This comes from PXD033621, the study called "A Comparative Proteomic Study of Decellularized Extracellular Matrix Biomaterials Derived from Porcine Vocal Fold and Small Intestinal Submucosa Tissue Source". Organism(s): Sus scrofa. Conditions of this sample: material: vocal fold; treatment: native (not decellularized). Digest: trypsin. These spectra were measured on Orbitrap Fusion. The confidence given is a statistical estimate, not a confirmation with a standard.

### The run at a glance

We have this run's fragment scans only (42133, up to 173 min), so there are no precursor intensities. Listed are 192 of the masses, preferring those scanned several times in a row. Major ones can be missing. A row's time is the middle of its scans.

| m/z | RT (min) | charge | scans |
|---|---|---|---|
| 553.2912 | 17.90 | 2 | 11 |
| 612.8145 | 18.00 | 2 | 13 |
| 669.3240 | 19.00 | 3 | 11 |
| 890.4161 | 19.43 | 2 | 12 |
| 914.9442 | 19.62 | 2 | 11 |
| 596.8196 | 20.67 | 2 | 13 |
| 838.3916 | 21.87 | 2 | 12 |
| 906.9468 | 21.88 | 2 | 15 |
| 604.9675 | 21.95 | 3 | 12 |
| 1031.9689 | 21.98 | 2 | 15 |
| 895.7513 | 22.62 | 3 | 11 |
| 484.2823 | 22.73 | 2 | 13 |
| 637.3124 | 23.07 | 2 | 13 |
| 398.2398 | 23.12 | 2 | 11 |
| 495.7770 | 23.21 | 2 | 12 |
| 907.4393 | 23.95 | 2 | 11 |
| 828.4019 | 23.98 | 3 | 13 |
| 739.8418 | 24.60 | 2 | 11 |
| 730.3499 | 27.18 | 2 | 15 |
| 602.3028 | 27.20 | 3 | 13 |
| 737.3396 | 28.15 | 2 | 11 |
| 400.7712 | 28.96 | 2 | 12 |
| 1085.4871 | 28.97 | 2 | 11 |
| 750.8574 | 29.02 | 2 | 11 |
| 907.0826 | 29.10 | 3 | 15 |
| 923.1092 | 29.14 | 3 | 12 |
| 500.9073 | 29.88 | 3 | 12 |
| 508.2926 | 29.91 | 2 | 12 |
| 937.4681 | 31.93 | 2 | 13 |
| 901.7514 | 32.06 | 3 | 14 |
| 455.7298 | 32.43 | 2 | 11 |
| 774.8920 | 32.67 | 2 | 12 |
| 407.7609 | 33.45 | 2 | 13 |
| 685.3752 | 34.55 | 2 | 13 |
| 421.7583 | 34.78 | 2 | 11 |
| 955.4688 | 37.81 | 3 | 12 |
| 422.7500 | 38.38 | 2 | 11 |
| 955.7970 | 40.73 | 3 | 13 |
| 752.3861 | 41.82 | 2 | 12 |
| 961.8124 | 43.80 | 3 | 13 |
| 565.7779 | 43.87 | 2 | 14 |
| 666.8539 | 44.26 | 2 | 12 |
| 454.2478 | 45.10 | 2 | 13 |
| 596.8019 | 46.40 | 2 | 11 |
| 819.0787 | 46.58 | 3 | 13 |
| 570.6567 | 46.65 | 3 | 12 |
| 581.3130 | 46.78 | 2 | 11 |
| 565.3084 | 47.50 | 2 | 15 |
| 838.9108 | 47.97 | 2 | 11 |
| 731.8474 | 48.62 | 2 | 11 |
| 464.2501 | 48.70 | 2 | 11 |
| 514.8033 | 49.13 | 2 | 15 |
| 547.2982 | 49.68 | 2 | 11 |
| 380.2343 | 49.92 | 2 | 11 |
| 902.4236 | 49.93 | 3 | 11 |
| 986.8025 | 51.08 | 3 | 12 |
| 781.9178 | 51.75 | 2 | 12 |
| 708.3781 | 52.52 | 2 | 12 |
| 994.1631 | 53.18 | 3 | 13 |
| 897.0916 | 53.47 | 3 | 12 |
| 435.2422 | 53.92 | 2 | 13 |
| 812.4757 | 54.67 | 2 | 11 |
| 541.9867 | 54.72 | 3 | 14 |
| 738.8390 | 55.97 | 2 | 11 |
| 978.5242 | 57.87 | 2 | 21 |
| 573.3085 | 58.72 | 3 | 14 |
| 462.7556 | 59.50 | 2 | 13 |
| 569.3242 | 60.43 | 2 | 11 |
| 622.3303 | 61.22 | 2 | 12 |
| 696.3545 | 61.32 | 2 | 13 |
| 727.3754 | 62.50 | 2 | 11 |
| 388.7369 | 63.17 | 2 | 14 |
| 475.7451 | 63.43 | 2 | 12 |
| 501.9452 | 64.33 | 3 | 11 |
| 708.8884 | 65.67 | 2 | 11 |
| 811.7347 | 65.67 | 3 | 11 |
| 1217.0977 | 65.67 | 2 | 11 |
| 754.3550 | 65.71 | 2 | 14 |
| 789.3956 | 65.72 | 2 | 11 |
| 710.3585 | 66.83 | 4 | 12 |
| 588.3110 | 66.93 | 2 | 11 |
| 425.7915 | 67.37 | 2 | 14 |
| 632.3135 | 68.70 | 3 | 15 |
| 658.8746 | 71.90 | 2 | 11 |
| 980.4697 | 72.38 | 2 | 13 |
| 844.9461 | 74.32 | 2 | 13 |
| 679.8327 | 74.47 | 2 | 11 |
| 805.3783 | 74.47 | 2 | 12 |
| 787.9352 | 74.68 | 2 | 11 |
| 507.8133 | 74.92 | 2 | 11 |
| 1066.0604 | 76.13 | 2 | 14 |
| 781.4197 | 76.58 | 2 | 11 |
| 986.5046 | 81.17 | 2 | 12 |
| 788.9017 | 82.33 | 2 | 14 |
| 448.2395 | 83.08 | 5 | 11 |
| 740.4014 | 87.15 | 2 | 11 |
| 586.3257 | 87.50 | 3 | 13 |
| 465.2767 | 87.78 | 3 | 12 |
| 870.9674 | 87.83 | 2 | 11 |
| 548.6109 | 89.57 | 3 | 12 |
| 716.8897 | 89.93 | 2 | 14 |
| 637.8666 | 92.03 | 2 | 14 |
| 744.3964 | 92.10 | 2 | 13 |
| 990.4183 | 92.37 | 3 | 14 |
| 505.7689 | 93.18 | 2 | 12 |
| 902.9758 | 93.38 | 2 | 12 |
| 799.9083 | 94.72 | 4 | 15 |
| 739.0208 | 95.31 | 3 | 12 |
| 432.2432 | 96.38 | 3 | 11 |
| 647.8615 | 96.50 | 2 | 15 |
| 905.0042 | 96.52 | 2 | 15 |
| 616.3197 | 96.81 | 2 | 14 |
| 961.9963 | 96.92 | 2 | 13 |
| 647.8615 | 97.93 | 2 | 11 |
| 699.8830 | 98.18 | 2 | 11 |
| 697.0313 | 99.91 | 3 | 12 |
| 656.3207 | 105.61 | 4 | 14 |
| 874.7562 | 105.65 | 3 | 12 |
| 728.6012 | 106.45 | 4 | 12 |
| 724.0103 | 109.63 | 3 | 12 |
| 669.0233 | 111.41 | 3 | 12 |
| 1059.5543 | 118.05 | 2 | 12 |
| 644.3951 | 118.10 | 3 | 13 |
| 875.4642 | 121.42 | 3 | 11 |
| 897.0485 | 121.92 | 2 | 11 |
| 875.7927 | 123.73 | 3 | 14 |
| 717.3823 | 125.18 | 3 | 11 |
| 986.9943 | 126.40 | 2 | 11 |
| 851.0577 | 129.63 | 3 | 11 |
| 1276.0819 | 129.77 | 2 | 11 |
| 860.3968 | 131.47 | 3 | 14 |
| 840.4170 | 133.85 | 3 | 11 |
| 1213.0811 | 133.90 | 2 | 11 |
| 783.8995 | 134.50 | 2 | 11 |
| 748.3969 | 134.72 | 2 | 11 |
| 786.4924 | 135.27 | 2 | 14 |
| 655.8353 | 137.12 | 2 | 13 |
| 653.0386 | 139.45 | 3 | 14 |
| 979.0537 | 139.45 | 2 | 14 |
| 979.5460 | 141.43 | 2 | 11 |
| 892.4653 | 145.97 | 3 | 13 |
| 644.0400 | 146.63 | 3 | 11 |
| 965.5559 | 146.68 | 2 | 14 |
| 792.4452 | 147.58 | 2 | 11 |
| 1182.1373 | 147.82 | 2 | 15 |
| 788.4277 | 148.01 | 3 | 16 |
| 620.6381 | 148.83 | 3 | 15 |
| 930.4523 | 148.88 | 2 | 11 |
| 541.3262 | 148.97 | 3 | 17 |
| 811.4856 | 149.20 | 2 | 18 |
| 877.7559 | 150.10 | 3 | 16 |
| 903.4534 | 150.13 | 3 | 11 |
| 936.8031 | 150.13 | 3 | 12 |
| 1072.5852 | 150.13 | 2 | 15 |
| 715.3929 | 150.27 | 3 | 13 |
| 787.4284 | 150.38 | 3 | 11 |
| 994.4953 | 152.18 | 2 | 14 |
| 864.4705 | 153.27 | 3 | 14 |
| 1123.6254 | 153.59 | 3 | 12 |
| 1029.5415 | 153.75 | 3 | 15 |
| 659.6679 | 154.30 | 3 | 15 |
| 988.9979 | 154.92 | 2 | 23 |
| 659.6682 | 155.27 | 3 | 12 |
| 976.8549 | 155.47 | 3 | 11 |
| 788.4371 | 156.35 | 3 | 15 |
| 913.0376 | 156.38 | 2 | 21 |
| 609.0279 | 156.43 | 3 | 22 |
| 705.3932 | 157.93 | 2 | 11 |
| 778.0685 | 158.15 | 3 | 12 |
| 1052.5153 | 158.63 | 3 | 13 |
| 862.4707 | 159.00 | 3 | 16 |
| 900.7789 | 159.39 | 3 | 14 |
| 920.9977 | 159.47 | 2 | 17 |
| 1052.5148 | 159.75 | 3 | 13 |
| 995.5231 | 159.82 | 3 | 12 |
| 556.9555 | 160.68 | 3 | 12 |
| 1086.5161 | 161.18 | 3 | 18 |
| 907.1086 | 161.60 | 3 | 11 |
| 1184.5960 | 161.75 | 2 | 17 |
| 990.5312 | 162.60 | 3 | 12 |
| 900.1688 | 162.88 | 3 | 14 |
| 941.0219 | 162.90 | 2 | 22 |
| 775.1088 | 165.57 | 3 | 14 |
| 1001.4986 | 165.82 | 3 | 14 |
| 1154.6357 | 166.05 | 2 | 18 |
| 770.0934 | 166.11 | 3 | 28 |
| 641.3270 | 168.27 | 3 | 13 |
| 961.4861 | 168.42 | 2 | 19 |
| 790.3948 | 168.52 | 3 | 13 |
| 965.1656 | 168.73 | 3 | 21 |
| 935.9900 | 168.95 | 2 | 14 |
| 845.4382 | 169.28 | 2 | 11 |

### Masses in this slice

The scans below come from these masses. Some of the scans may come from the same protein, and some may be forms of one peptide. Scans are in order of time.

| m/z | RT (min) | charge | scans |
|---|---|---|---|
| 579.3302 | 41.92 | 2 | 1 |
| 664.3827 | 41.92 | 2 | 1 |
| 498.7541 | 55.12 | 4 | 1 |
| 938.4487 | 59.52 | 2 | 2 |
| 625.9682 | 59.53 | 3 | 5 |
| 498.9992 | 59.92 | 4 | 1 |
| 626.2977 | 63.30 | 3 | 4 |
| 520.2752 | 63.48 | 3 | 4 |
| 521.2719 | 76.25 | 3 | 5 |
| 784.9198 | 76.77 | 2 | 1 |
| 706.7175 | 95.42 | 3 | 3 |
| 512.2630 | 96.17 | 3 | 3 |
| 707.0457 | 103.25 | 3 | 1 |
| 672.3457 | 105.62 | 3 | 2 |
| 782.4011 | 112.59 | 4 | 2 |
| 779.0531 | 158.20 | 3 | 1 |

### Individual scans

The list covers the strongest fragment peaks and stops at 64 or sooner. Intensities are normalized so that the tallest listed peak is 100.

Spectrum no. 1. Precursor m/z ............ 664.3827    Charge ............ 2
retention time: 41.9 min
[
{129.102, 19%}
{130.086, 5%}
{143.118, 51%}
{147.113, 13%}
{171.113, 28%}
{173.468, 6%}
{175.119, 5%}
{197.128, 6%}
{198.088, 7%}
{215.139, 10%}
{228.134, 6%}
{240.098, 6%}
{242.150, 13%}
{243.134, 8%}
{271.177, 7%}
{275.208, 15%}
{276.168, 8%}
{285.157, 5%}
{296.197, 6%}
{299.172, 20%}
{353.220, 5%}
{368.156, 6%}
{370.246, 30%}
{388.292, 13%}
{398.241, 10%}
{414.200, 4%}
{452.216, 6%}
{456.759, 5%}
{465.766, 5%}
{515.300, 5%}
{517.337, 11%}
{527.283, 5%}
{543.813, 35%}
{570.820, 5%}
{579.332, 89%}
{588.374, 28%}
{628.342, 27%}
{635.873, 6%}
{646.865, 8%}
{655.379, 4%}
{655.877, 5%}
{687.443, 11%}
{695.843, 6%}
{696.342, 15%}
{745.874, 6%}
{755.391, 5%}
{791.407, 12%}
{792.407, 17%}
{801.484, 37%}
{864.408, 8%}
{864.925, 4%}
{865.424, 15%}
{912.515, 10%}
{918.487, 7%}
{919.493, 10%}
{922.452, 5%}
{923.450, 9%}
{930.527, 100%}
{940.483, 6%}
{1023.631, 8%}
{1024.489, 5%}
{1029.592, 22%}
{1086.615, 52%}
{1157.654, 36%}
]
Annotation:
147.113  y1
275.208  y2
388.292  y3
517.337  y4
588.374  y5
687.443  y6
801.484  y7
930.527  y8
465.766  y8++
1029.592  y9
515.300  y9++
1086.615  y10
543.813  y10++
1157.654  y11
579.332  y11++
635.873  y12++
171.113  b2
242.150  b3
299.172  b4
398.241  b5
527.283  b6
940.483  b10
129.102  y1-H2O
130.086  y1-NH3
912.515  y8-H2O
456.759  y8-H2O++
570.820  y11-NH3++
923.450  b10-NH3
143.118  a2
271.177  a4
370.246  a5
655.379  precursor-H2O++
655.877  precursor-NH3++
215.139  internal-EL-CO
228.134  internal-AGV
243.134  internal-EL
285.157  internal-NVA
414.200  internal-ENVA
Peptide candidates: {"GLAGVENVAELKK": 0.99}

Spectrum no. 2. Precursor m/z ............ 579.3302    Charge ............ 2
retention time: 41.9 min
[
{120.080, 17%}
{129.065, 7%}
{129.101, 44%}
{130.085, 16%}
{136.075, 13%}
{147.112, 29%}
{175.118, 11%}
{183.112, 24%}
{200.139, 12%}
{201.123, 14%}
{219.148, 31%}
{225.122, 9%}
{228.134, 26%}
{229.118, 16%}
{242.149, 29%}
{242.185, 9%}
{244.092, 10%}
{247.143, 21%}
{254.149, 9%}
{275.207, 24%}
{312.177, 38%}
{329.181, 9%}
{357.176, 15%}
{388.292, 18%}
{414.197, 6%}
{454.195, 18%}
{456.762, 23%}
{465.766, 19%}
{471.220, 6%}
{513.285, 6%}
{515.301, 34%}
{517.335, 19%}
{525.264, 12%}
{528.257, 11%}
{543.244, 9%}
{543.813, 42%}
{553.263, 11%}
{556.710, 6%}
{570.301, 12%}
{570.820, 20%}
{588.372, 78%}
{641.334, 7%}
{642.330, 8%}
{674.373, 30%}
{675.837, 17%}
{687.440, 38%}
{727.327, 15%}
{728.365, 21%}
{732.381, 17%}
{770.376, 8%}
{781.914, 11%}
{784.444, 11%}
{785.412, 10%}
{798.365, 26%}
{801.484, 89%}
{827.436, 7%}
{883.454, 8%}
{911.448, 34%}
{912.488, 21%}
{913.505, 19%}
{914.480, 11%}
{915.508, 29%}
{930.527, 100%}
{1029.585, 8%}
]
Compared with scan 1, this peptide measures about 170.11 Da lighter. Shared peaks include scan 1's y5, y6, y7, y8, y8++, y9, y9++ and y10++. Moved by the same mass: scan 1's b4 to 129.065 (b2 here), b5 to 228.134 (b3 here), b6 to 357.176 (b4 here), b10 to 770.376 (b8 here).
Annotation:
147.112  y1
275.207  y2
388.292  y3
517.335  y4
588.372  y5
687.440  y6
801.484  y7
930.527  y8
465.766  y8++
1029.585  y9
515.301  y9++
543.813  y10++
129.065  b2
228.134  b3
357.176  b4
471.220  b5
770.376  b8
883.454  b9
129.101  y1-H2O
130.085  y1-NH3
913.505  y8-NH3
456.762  y8-H2O++
454.195  b5-NH3
553.263  b6-NH3
200.139  a3
329.181  a4
570.820  precursor-NH3++
201.123  internal-VE-CO
229.118  internal-VE
242.185  internal-LK
244.092  internal-EN
414.197  internal-ENVA
Peptide candidates: {"AGVENVAELKK": 0.99}

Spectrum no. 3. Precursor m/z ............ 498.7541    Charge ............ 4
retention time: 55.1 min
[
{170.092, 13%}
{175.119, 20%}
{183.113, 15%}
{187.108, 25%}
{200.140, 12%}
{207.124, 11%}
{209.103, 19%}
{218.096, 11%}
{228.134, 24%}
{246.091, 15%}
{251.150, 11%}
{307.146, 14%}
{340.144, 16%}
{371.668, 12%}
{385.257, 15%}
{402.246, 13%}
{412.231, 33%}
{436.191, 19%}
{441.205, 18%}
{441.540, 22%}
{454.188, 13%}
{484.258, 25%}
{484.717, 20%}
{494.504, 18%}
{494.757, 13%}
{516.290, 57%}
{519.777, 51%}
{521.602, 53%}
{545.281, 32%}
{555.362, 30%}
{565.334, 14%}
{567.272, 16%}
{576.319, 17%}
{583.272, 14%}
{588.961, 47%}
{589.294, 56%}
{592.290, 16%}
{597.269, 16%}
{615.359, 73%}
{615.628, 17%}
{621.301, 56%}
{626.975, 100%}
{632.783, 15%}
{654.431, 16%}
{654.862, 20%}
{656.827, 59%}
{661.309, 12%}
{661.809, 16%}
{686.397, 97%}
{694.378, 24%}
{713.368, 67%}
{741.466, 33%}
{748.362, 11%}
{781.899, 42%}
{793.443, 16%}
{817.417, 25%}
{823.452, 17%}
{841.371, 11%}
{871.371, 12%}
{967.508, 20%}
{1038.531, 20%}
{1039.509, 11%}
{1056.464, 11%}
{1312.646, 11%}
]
Annotation:
175.119  y1
402.246  y4
516.290  y5
615.359  y6
686.397  y7
823.452  y8
412.231  y8++
967.508  y10
484.258  y10++
519.777  y11++
576.319  y12++
1312.646  y13
656.827  y13++
713.368  y14++
781.899  y15++
521.602  y15+++
817.417  y16++
545.281  y16+++
588.961  y17+++
626.975  y18+++
228.134  b2
567.272  b5
841.371  b7
200.140  a2
209.103  internal-AH
218.096  internal-NM-CO
246.091  internal-NM
251.150  internal-HL
340.144  internal-MAH
454.188  internal-NMAH
589.294  y17+++ iso1
Peptide candidates: {"INMAHLC(cm)IAGSHAVNGVAR": 0.99}

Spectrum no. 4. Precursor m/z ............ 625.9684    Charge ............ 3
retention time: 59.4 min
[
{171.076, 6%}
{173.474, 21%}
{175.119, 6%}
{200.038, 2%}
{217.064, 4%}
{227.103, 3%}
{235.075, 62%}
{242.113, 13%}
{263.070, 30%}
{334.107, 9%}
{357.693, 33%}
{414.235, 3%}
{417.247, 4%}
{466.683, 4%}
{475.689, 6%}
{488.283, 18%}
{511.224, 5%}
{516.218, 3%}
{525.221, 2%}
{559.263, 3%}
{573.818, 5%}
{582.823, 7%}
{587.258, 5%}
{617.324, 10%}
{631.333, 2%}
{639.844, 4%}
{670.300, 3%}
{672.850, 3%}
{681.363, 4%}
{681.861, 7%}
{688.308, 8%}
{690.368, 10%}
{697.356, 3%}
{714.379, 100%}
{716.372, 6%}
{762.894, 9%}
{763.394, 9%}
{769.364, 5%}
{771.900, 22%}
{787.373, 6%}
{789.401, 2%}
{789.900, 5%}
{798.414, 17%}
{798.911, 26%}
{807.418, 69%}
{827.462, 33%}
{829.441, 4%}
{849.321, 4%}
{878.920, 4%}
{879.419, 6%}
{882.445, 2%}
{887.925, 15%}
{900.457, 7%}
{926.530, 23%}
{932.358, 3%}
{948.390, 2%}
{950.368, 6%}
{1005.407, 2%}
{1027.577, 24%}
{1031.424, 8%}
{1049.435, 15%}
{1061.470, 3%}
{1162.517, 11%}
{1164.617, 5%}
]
Annotation:
175.119  y1
417.247  y3
488.283  y4
617.324  y5
714.379  y6
357.693  y6++
827.462  y7
414.235  y7++
926.530  y8
1027.577  y9
582.823  y10++
639.844  y11++
690.368  y12++
771.900  y13++
807.418  y14++
887.925  y15++
263.070  b2
334.107  b3
849.321  b7
950.368  b8
475.689  b8++
1049.435  b9
525.221  b9++
1162.517  b10
697.356  y6-NH3
573.818  y10-H2O++
631.333  y11-NH3++
681.363  y12-H2O++
681.861  y12-NH3++
762.894  y13-H2O++
763.394  y13-NH3++
798.414  y14-H2O++
798.911  y14-NH3++
878.920  y15-H2O++
879.419  y15-NH3++
932.358  b8-H2O
466.683  b8-H2O++
1031.424  b9-H2O
516.218  b9-H2O++
235.075  a2
227.103  internal-PE
Peptide candidates: {"TC(cm)AYTNHTVLPEALER": 0.99}

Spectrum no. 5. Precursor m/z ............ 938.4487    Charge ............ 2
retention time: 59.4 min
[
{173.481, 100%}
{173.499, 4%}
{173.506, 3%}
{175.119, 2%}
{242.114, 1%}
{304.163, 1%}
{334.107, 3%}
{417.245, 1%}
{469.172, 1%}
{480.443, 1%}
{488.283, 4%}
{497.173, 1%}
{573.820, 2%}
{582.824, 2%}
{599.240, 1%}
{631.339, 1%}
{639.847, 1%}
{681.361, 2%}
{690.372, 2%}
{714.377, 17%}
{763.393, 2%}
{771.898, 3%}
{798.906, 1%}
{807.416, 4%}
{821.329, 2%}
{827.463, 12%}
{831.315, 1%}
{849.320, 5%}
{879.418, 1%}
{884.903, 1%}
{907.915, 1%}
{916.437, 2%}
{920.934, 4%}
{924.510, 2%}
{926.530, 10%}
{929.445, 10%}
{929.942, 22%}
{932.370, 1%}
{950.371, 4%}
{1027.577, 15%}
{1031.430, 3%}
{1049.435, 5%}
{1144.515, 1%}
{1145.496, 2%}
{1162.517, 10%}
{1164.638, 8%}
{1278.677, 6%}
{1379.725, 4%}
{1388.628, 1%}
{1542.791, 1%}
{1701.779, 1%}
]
Same neutral mass as scan 4, in a different charge state and at about the same time. Shared peaks include scan 4's y7, y8, y9, y10++, y11++, y12++, y13++ and y14++.
Annotation:
175.119  y1
304.163  y2
417.245  y3
488.283  y4
714.377  y6
827.463  y7
926.530  y8
1027.577  y9
1164.638  y10
582.824  y10++
1278.677  y11
639.847  y11++
1379.725  y12
690.372  y12++
1542.791  y13
771.898  y13++
807.416  y14++
334.107  b3
497.173  b4
849.320  b7
950.371  b8
1049.435  b9
1162.517  b10
1388.628  b12
1701.779  b15
573.820  y10-H2O++
631.339  y11-NH3++
681.361  y12-H2O++
763.393  y13-NH3++
798.906  y14-NH3++
879.418  y15-NH3++
831.315  b7-H2O
1031.430  b9-H2O
1144.515  b10-H2O
1145.496  b10-NH3
469.172  a4
821.329  a7
929.445  precursor-H2O++
929.942  precursor-NH3++
Peptide candidates: {"TC(cm)AYTNHTVLPEALER": 0.99}

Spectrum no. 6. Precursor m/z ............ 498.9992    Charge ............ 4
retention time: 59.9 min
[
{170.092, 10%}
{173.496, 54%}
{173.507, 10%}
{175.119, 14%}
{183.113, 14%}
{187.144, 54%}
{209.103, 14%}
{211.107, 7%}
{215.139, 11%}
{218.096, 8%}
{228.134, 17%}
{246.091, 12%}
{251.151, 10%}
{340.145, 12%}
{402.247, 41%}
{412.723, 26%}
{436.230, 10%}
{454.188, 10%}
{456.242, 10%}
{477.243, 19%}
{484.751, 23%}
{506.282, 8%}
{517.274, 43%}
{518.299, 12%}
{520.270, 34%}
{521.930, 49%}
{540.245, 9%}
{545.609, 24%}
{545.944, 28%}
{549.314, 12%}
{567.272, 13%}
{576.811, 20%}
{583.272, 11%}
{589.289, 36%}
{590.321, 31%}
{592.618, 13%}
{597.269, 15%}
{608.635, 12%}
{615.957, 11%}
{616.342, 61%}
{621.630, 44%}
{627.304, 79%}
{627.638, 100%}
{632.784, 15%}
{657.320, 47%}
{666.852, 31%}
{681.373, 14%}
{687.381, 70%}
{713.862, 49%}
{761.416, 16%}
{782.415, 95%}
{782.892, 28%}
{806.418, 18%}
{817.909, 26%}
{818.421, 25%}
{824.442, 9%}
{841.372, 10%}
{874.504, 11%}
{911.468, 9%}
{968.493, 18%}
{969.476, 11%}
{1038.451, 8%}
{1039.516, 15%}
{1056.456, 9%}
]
Against scan 3, the neutral mass is about 0.98 Da heavier. The peaks in common include scan 3's b2, b5, b7, y1 and y4. Moved by the same mass, divided by the ion's charge: scan 3's y5 to 517.274, y6 to 616.342, y7 to 687.381, y8 to 824.442, y8++ to 412.723.
Annotation:
175.119  y1
402.247  y4
517.274  y5
616.342  y6
687.381  y7
824.442  y8
412.723  y8++
911.468  y9
456.242  y9++
968.493  y10
484.751  y10++
520.270  y11++
576.811  y12++
657.320  y13++
713.862  y14++
521.930  y15+++
817.909  y16++
545.609  y16+++
589.289  y17+++
627.304  y18+++
228.134  b2
567.272  b5
841.372  b7
211.107  b2-NH3
209.103  internal-AH
218.096  internal-NM-CO
246.091  internal-NM
251.151  internal-HL
340.145  internal-MAH
454.188  internal-NMAH
545.944  y16+++ iso1
627.638  y18+++ iso1
Peptide candidates: {"INMAHLC(cm)IAGSHAVN(deam)GVAR": 0.99}

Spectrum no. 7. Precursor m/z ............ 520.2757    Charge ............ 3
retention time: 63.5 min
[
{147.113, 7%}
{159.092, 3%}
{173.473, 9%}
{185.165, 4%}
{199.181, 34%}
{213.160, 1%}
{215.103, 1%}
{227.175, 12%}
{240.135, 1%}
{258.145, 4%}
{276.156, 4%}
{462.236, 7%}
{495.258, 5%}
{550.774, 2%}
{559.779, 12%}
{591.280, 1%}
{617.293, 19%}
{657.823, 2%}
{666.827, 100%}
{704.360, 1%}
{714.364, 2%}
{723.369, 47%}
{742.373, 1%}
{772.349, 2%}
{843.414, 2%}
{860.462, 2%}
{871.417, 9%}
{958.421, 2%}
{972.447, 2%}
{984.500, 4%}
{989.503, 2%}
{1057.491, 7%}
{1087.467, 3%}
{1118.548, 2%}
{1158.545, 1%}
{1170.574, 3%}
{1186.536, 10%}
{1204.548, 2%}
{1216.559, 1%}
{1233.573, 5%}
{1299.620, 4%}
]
Annotation:
147.113  y1
276.156  y2
462.236  y3
591.280  y4
704.360  y5
860.462  y6
989.503  y7
495.258  y7++
1118.548  y8
559.779  y8++
1233.573  y9
617.293  y9++
666.827  y10++
723.369  y11++
227.175  b2
258.145  y2-H2O
550.774  y8-H2O++
1216.559  y9-NH3
657.823  y10-H2O++
714.364  y11-H2O++
199.181  a2
185.165  internal-LV-CO
213.160  internal-LV
215.103  internal-VD
159.092  imm(W)
Peptide candidates: {"ILVDEERLEWEK": 0.99}

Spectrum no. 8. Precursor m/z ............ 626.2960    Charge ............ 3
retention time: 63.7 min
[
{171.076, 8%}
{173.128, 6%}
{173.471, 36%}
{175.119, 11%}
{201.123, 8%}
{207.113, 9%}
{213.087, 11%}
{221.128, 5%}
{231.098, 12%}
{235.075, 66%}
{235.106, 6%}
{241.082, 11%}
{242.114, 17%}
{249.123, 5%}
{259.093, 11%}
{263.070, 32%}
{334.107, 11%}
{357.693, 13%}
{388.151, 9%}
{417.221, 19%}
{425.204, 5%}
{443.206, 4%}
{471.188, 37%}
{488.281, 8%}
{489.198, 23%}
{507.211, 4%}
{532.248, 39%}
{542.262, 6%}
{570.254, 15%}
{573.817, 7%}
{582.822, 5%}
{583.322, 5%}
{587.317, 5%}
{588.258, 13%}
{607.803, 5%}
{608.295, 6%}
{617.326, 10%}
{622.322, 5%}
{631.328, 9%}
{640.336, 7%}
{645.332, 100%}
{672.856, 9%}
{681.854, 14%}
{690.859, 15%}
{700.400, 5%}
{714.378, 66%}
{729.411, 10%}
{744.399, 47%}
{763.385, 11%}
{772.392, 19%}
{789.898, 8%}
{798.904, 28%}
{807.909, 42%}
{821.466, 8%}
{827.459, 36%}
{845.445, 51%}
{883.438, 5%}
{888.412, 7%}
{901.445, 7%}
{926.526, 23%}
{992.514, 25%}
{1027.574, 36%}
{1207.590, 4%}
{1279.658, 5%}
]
Compared with scan 4, the neutral mass is about 0.98 Da heavier. The peaks in common include scan 4's y4, y5, y6, y6++, y7, y8, y9 and y10++. Moved by the same mass, divided by the ion's charge: that scan's y11++ to 640.336, y12++ to 690.859, y13++ to 772.392, y14++ to 807.909, y15++ to 888.412.
Annotation:
175.119  y1
488.281  y4
617.326  y5
714.378  y6
357.693  y6++
827.459  y7
926.526  y8
1027.574  y9
582.822  y10++
1279.658  y11
640.336  y11++
690.859  y12++
772.392  y13++
807.909  y14++
888.412  y15++
263.070  b2
334.107  b3
573.817  y10-H2O++
631.328  y11-H2O++
681.854  y12-H2O++
763.385  y13-H2O++
798.904  y14-H2O++
235.075  a2
173.128  internal-TV-CO
201.123  internal-TV
207.113  internal-AY-CO
235.106  internal-AY
583.322  y10++ iso1
Peptide candidates: {"TC(cm)AYTN(deam)HTVLPEALER": 0.98}

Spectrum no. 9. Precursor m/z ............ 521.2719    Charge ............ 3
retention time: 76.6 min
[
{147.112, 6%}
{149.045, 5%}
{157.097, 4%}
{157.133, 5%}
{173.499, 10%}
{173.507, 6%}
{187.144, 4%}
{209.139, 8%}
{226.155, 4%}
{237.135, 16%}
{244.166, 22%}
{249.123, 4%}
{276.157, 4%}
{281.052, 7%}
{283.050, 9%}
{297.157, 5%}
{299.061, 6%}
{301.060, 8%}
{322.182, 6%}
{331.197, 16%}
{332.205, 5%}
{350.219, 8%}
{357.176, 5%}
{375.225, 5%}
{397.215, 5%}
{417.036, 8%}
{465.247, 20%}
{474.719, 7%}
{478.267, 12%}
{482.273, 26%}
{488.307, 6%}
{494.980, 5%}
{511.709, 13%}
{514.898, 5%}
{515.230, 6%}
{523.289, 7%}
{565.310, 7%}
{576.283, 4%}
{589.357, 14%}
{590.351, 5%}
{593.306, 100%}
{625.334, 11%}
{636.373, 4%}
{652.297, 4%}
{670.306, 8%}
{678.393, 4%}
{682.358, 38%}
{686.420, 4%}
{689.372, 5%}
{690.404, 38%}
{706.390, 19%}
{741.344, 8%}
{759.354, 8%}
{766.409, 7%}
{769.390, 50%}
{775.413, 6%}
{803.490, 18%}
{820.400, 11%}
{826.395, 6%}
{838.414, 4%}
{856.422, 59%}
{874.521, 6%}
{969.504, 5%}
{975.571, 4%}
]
Annotation:
147.112  y1
244.166  y2
331.197  y3
478.267  y4
625.334  y5
682.358  y6
769.390  y7
856.422  y8
969.504  y9
237.135  b2
350.219  b3
465.247  b4
593.306  b5
297.157  b5++
706.390  b6
397.215  b7++
226.155  y2-H2O
157.097  y3-H2O++
838.414  y8-H2O
332.205  b3-H2O
576.283  b5-NH3
775.413  b7-H2O
209.139  a2
565.310  a5
678.393  a6
Peptide candidates: {"HVIDQLSSGFFSPK": 0.99}
Probable co-eluting peptide: VGEATETALTTLVEK (3+), giving y2 276.157, b4 357.176, y3 375.225, y4 488.307, y5 589.357, y6 690.404, b8 759.354, y7 803.490, y8 874.521, y9 975.571

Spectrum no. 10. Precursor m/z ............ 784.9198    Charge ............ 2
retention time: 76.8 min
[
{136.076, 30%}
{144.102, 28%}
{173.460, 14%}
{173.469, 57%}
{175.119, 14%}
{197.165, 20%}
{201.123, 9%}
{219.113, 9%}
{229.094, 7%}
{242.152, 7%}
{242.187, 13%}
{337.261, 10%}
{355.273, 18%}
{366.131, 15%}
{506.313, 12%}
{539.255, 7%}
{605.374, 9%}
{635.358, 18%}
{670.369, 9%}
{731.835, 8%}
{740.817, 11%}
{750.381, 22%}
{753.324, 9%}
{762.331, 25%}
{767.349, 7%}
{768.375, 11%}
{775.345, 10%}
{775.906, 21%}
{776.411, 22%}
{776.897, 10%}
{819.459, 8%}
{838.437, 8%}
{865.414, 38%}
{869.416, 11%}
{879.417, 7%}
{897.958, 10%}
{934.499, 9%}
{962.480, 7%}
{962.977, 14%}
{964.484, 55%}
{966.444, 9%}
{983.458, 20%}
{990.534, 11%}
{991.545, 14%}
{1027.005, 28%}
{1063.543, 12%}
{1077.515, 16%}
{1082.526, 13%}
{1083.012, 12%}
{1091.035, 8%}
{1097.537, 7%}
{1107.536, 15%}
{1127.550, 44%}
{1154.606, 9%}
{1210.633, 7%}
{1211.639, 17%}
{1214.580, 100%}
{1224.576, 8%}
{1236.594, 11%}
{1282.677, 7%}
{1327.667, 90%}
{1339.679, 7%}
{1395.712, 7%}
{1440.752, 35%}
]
Annotation:
175.119  y1
506.313  y4
635.358  y5
750.381  y6
865.414  y7
964.484  y8
1127.550  y9
1214.580  y10
1327.667  y11
1440.752  y12
242.187  b2
355.273  b3
605.374  b5
934.499  b8
1063.543  b9
337.261  b3-H2O
776.411  precursor-NH3++
201.123  internal-LS
219.113  internal-AF
136.076  imm(Y)
Peptide candidates: {"KLLSYVDDEAFIR": 0.99}

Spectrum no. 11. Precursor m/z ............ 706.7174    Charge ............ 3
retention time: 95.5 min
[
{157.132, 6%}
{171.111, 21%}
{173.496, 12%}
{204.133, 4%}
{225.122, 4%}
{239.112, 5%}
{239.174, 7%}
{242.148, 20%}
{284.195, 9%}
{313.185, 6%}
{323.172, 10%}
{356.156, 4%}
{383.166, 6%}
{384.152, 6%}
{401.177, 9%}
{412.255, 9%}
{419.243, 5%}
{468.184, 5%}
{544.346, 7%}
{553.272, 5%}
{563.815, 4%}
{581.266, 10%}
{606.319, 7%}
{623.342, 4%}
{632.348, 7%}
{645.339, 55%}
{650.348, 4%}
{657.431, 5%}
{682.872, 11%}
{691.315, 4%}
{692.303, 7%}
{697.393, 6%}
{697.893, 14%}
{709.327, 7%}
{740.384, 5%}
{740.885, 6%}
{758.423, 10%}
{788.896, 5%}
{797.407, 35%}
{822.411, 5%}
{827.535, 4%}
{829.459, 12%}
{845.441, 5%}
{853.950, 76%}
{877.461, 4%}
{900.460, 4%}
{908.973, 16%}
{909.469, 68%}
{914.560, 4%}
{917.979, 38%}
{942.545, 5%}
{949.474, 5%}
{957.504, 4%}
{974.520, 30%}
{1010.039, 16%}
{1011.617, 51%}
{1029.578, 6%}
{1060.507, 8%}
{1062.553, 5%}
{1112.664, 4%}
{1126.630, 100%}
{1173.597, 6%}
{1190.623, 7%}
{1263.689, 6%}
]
Annotation:
419.243  y3
645.339  y5
323.172  y5++
758.423  y6
829.459  y7
942.545  y8
1029.578  y9
1126.630  y10
563.815  y10++
1263.689  y11
632.348  y11++
682.872  y12++
740.384  y13++
797.407  y14++
853.950  y15++
917.979  y16++
974.520  y17++
1010.039  y18++
171.111  b2
284.195  b3
412.255  b4
623.342  y11-H2O++
788.896  y14-NH3++
845.441  y15-NH3++
908.973  y16-H2O++
909.469  y16-NH3++
239.112  internal-TH
242.148  internal-IQ
313.185  internal-AIQ
468.184  internal-NDTH
740.885  y13++ iso1
Peptide candidates: {"VAIQLNDTHPSLAIPELMR": 0.99}
Probable co-eluting peptide: AGGNTPSGLLGGLLGK (2+), giving y2 204.133, b5 401.177, y6 544.346, y7 657.431, y9 827.535, y11 1011.617, y12 1112.664

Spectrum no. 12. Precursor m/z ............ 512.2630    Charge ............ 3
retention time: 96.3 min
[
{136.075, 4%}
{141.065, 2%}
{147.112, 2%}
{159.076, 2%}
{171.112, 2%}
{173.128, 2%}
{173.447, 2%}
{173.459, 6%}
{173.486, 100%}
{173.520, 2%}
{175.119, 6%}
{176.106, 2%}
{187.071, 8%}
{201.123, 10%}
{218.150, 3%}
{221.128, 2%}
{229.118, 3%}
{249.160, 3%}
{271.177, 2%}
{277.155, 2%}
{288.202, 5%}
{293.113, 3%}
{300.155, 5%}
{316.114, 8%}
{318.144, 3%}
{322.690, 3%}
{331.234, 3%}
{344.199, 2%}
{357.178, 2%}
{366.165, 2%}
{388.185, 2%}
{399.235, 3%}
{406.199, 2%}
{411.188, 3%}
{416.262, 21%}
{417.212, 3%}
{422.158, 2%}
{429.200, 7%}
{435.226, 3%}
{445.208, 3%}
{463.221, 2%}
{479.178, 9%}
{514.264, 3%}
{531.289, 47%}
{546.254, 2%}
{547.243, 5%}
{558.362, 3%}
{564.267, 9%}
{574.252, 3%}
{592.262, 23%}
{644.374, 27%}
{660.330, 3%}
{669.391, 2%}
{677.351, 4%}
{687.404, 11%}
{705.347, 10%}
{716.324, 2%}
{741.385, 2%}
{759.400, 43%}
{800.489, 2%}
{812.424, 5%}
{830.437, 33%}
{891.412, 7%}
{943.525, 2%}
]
Annotation:
175.119  y1
288.202  y2
416.262  y3
531.289  y4
644.374  y5
322.690  y5++
759.400  y6
830.437  y7
943.525  y8
171.112  b2
300.155  b3
429.200  b4
592.262  b5
705.347  b6
891.412  b8
271.177  y2-NH3
399.235  y3-NH3
514.264  y4-NH3
741.385  y6-H2O
812.424  y7-H2O
411.188  b4-H2O
574.252  b5-H2O
564.267  a5
677.351  a6
159.076  internal-GE-CO
187.071  internal-GE
201.123  internal-DL-CO
229.118  internal-DL
249.160  internal-YI-CO
277.155  internal-YI
293.113  internal-EY
316.114  internal-GEE
357.178  internal-LDQ
388.185  internal-EYI-H2O
406.199  internal-EYI
422.158  internal-EEY
463.221  internal-YIAD
479.178  internal-GEEY
136.075  imm(Y)
Peptide candidates: {"IGEEYIADLDQLR": 0.99}

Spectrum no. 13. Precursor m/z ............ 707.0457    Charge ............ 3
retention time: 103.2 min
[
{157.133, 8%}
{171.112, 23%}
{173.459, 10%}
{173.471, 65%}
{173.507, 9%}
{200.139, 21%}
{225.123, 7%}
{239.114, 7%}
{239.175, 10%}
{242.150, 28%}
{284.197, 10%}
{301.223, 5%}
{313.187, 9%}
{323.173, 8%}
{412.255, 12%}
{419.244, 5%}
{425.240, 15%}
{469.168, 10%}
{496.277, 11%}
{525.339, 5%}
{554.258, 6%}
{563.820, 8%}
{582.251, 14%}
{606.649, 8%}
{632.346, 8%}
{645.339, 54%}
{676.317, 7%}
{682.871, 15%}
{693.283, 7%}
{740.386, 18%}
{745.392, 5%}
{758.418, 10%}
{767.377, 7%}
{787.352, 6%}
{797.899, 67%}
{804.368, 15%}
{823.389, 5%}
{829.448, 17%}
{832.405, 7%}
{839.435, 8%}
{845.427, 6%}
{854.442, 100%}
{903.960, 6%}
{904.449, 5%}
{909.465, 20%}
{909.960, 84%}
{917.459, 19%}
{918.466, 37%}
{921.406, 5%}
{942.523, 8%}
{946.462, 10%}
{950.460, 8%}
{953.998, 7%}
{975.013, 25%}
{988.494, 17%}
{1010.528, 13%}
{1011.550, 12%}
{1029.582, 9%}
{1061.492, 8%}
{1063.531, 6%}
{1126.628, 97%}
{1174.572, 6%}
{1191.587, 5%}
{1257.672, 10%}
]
Compared with scan 11, this peptide measures about 0.98 Da heavier. Shared peaks include that scan's y5++, y6, y9, y10, y10++, y11++, y12++ and y13++. Shifted by that mass, divided by the ion's charge: scan 11's y14++ to 797.899, y15++ to 854.442, y16++ to 918.466, y17++ to 975.013, y18++ to 1010.528.
Annotation:
419.244  y3
645.339  y5
323.173  y5++
758.418  y6
1029.582  y9
1126.628  y10
563.820  y10++
632.346  y11++
682.871  y12++
740.386  y13++
797.899  y14++
854.442  y15++
918.466  y16++
975.013  y17++
1010.528  y18++
171.112  b2
284.197  b3
412.255  b4
525.339  b5
845.427  y15-H2O++
909.465  y16-H2O++
909.960  y16-NH3++
239.114  internal-TH
242.150  internal-IQ
313.187  internal-AIQ
469.168  internal-N(deam)DTH
Peptide candidates: {"VAIQLN(deam)DTHPSLAIPELMR": 0.99}

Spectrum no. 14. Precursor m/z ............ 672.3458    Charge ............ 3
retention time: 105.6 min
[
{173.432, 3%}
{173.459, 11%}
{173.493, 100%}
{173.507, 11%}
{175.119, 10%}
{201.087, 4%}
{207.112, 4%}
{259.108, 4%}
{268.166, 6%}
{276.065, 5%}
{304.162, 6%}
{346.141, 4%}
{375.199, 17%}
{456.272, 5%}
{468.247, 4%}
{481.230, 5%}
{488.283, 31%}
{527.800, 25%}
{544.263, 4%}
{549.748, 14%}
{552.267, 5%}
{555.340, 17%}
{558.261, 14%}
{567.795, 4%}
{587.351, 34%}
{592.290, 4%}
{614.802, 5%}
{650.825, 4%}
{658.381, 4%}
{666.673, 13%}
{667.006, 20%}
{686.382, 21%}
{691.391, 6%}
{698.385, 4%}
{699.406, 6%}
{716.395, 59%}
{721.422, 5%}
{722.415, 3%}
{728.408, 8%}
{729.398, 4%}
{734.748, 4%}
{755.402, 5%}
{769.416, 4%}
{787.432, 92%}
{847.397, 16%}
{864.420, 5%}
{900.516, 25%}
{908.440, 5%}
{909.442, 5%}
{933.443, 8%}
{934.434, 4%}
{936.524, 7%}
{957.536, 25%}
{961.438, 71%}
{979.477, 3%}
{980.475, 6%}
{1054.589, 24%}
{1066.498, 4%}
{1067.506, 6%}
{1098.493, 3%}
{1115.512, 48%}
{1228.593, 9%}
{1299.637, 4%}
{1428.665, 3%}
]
Annotation:
175.119  y1
304.162  y2
375.199  y3
488.283  y4
587.351  y5
716.395  y6
787.432  y7
900.516  y8
957.536  y9
1054.589  y10
527.800  y10++
456.272  b3
555.340  b4
686.382  b5
847.397  b6
961.438  b7
1115.512  b9
558.261  b9++
1228.593  b10
614.802  b10++
1299.637  b11
1428.665  b12
698.385  y6-H2O
769.416  y7-H2O
1098.493  b9-NH3
549.748  b9-NH3++
933.443  a7
666.673  precursor-NH3+++
201.087  internal-AE
268.166  internal-PGL
276.065  internal-C(cm)N
468.247  internal-PGLAE
667.006  precursor-NH3+++ iso1
Peptide candidates: {"RWLVMC(cm)NPGLAEVIAER": 0.99}

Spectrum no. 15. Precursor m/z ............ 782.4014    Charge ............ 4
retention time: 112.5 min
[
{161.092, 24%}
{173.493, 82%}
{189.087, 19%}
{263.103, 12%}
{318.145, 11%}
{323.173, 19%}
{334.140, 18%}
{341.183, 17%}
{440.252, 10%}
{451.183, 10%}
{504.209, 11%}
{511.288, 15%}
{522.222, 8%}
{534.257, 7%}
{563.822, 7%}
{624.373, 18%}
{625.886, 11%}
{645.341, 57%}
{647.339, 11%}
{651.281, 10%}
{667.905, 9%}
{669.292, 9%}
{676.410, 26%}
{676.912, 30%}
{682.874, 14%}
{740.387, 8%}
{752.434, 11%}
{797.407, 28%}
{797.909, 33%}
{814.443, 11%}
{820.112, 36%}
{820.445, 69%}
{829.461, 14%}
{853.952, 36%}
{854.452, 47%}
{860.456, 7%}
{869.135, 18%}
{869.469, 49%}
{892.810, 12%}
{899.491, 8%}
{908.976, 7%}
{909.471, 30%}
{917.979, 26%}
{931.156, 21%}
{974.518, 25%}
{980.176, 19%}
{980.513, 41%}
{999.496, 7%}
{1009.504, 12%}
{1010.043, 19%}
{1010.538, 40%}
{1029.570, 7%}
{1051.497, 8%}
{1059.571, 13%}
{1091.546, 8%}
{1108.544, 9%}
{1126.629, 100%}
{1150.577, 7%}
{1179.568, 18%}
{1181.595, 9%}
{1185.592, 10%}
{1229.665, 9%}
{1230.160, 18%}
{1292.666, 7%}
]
Relative to scan 11, the neutral mass is about 1008.45 Da heavier. Recurring here: scan 11's y10++, y12++, y13++, y14++, y15++, y16++, y17++ and y18++. Moved by the same mass: scan 11's b2 to 1179.568 (b11 here), b3 to 1292.666 (b12 here).
Annotation:
645.341  y5
323.173  y5++
829.461  y7
1029.570  y9
1126.629  y10
563.822  y10++
682.874  y12++
740.387  y13++
797.407  y14++
853.952  y15++
917.979  y16++
974.518  y17++
1010.043  y18++
1059.571  y19++
1229.665  y22++
820.112  y22+++
869.135  y23+++
892.810  y24+++
931.156  y25+++
980.176  y26+++
189.087  b2
451.183  b4
522.222  b5
669.292  b6
1108.544  b10
1179.568  b11
1292.666  b12
860.456  b24+++
908.976  y16-H2O++
909.471  y16-NH3++
318.145  b3-H2O
504.209  b5-H2O
651.281  b6-H2O
161.092  a2
263.103  internal-FD
334.140  internal-FDA
341.183  internal-PDK
440.252  internal-PDKV
511.288  internal-PDKVA
624.373  internal-PDKVAI
797.909  y14++ iso1
820.445  y22+++ iso1
854.452  y15++ iso1
869.469  y23+++ iso1
980.513  y26+++ iso1
1010.538  y18++ iso1
1230.160  y22++ iso1
Peptide candidates: {"TSFDAFPDKVAIQLNDTHPSLAIPELMR": 0.99}

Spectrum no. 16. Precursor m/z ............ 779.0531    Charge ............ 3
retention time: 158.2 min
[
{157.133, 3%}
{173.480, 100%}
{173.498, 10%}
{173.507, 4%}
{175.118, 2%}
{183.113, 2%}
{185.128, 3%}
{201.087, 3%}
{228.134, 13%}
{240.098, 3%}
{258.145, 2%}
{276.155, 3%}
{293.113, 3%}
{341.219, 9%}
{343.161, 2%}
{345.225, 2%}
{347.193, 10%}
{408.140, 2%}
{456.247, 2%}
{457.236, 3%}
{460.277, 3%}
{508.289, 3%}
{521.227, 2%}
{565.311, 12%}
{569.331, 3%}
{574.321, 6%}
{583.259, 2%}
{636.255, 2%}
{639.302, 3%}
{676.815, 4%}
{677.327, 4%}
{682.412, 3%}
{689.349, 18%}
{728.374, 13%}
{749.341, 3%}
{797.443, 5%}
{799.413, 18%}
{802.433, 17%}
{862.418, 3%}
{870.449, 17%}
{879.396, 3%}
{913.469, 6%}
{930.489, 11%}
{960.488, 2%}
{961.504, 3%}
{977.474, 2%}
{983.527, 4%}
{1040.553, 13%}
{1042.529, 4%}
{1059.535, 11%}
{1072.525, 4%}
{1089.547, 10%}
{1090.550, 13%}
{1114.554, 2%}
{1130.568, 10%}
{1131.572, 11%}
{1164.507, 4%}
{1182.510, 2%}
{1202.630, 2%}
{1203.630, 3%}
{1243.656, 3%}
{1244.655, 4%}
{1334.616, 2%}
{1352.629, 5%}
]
Annotation:
175.118  y1
345.225  y3
508.289  y4
565.311  y5
728.374  y6
799.413  y7
870.449  y8
983.527  y9
1040.553  y10
185.128  b2
677.327  b6
879.396  b8
1182.510  b11
1352.629  b13
1164.507  b11-H2O
1334.616  b13-H2O
157.133  a2
Peptide candidates: {"LAAC(cm)FLDSMATLGLAAYGYGIR": 0.99}
Probable co-eluting peptide: LNLLDLDYELAEQLDNIAEK (3+), giving b2 228.134, y2 276.155, b3 341.219, y3 347.193, y4 460.277, b5 569.331, y5 574.321, b6 682.412, y6 689.349, b7 797.443, y7 802.433, y8 930.489, y9 1059.535, b9 1089.547, y10 1130.568, b10 1202.630, y11 1243.656

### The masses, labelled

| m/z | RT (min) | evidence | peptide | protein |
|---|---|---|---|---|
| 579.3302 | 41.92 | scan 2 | AGVENVAELKK | Alpha-1,4 glucan phosphorylase (A0A8D0SYG6) |
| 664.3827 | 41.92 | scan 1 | GLAGVENVAELKK | Alpha-1,4 glucan phosphorylase (A0A8D0SYG6) |
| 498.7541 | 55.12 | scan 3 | INMAHLC(cm)IAGSHAVNGVAR | Alpha-1,4 glucan phosphorylase (A0A8D0SYG6) |
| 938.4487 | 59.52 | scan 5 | TC(cm)AYTNHTVLPEALER | Alpha-1,4 glucan phosphorylase (A0A8D0SYG6) |
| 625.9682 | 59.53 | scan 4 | TC(cm)AYTNHTVLPEALER | Alpha-1,4 glucan phosphorylase (A0A8D0SYG6) |
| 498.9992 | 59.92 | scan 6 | INMAHLC(cm)IAGSHAVN(deam)GVAR | Alpha-1,4 glucan phosphorylase (A0A8D0SYG6) |
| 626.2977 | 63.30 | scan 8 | TC(cm)AYTN(deam)HTVLPEALER | Alpha-1,4 glucan phosphorylase (A0A8D0SYG6) |
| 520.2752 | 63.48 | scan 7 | ILVDEERLEWEK | Alpha-1,4 glucan phosphorylase (A0A8D0SYG6) |
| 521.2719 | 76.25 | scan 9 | HVIDQLSSGFFSPK | a variant or close relative of Alpha-1,4 glucan phosphorylase (A0A8D0SYG6) |
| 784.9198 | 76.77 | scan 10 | KLLSYVDDEAFIR | Alpha-1,4 glucan phosphorylase (A0A8D0SYG6) |
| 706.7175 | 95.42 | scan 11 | VAIQLNDTHPSLAIPELMR | Alpha-1,4 glucan phosphorylase (A0A8D0SYG6) |
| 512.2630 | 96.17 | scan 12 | IGEEYIADLDQLR | Alpha-1,4 glucan phosphorylase (A0A8D0SYG6) |
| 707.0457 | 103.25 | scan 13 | VAIQLN(deam)DTHPSLAIPELMR | Alpha-1,4 glucan phosphorylase (A0A8D0SYG6) |
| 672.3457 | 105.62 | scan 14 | RWLVMC(cm)NPGLAEVIAER | Alpha-1,4 glucan phosphorylase (A0A8D0SYG6) |
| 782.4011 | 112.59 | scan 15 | TSFDAFPDKVAIQLNDTHPSLAIPELMR | Alpha-1,4 glucan phosphorylase (A0A8D0SYG6) |
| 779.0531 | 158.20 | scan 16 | LAAC(cm)FLDSMATLGLAAYGYGIR | Alpha-1,4 glucan phosphorylase (A0A8D0SYG6) |

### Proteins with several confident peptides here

- Scans 1, 2, 3, 4, 5, 6, 7, 8, 9, 10, 11, 12, 13, 14, 15 and 16: 12 peptides of Alpha-1,4 glucan phosphorylase (A0A8D0SYG6) or of its close relatives.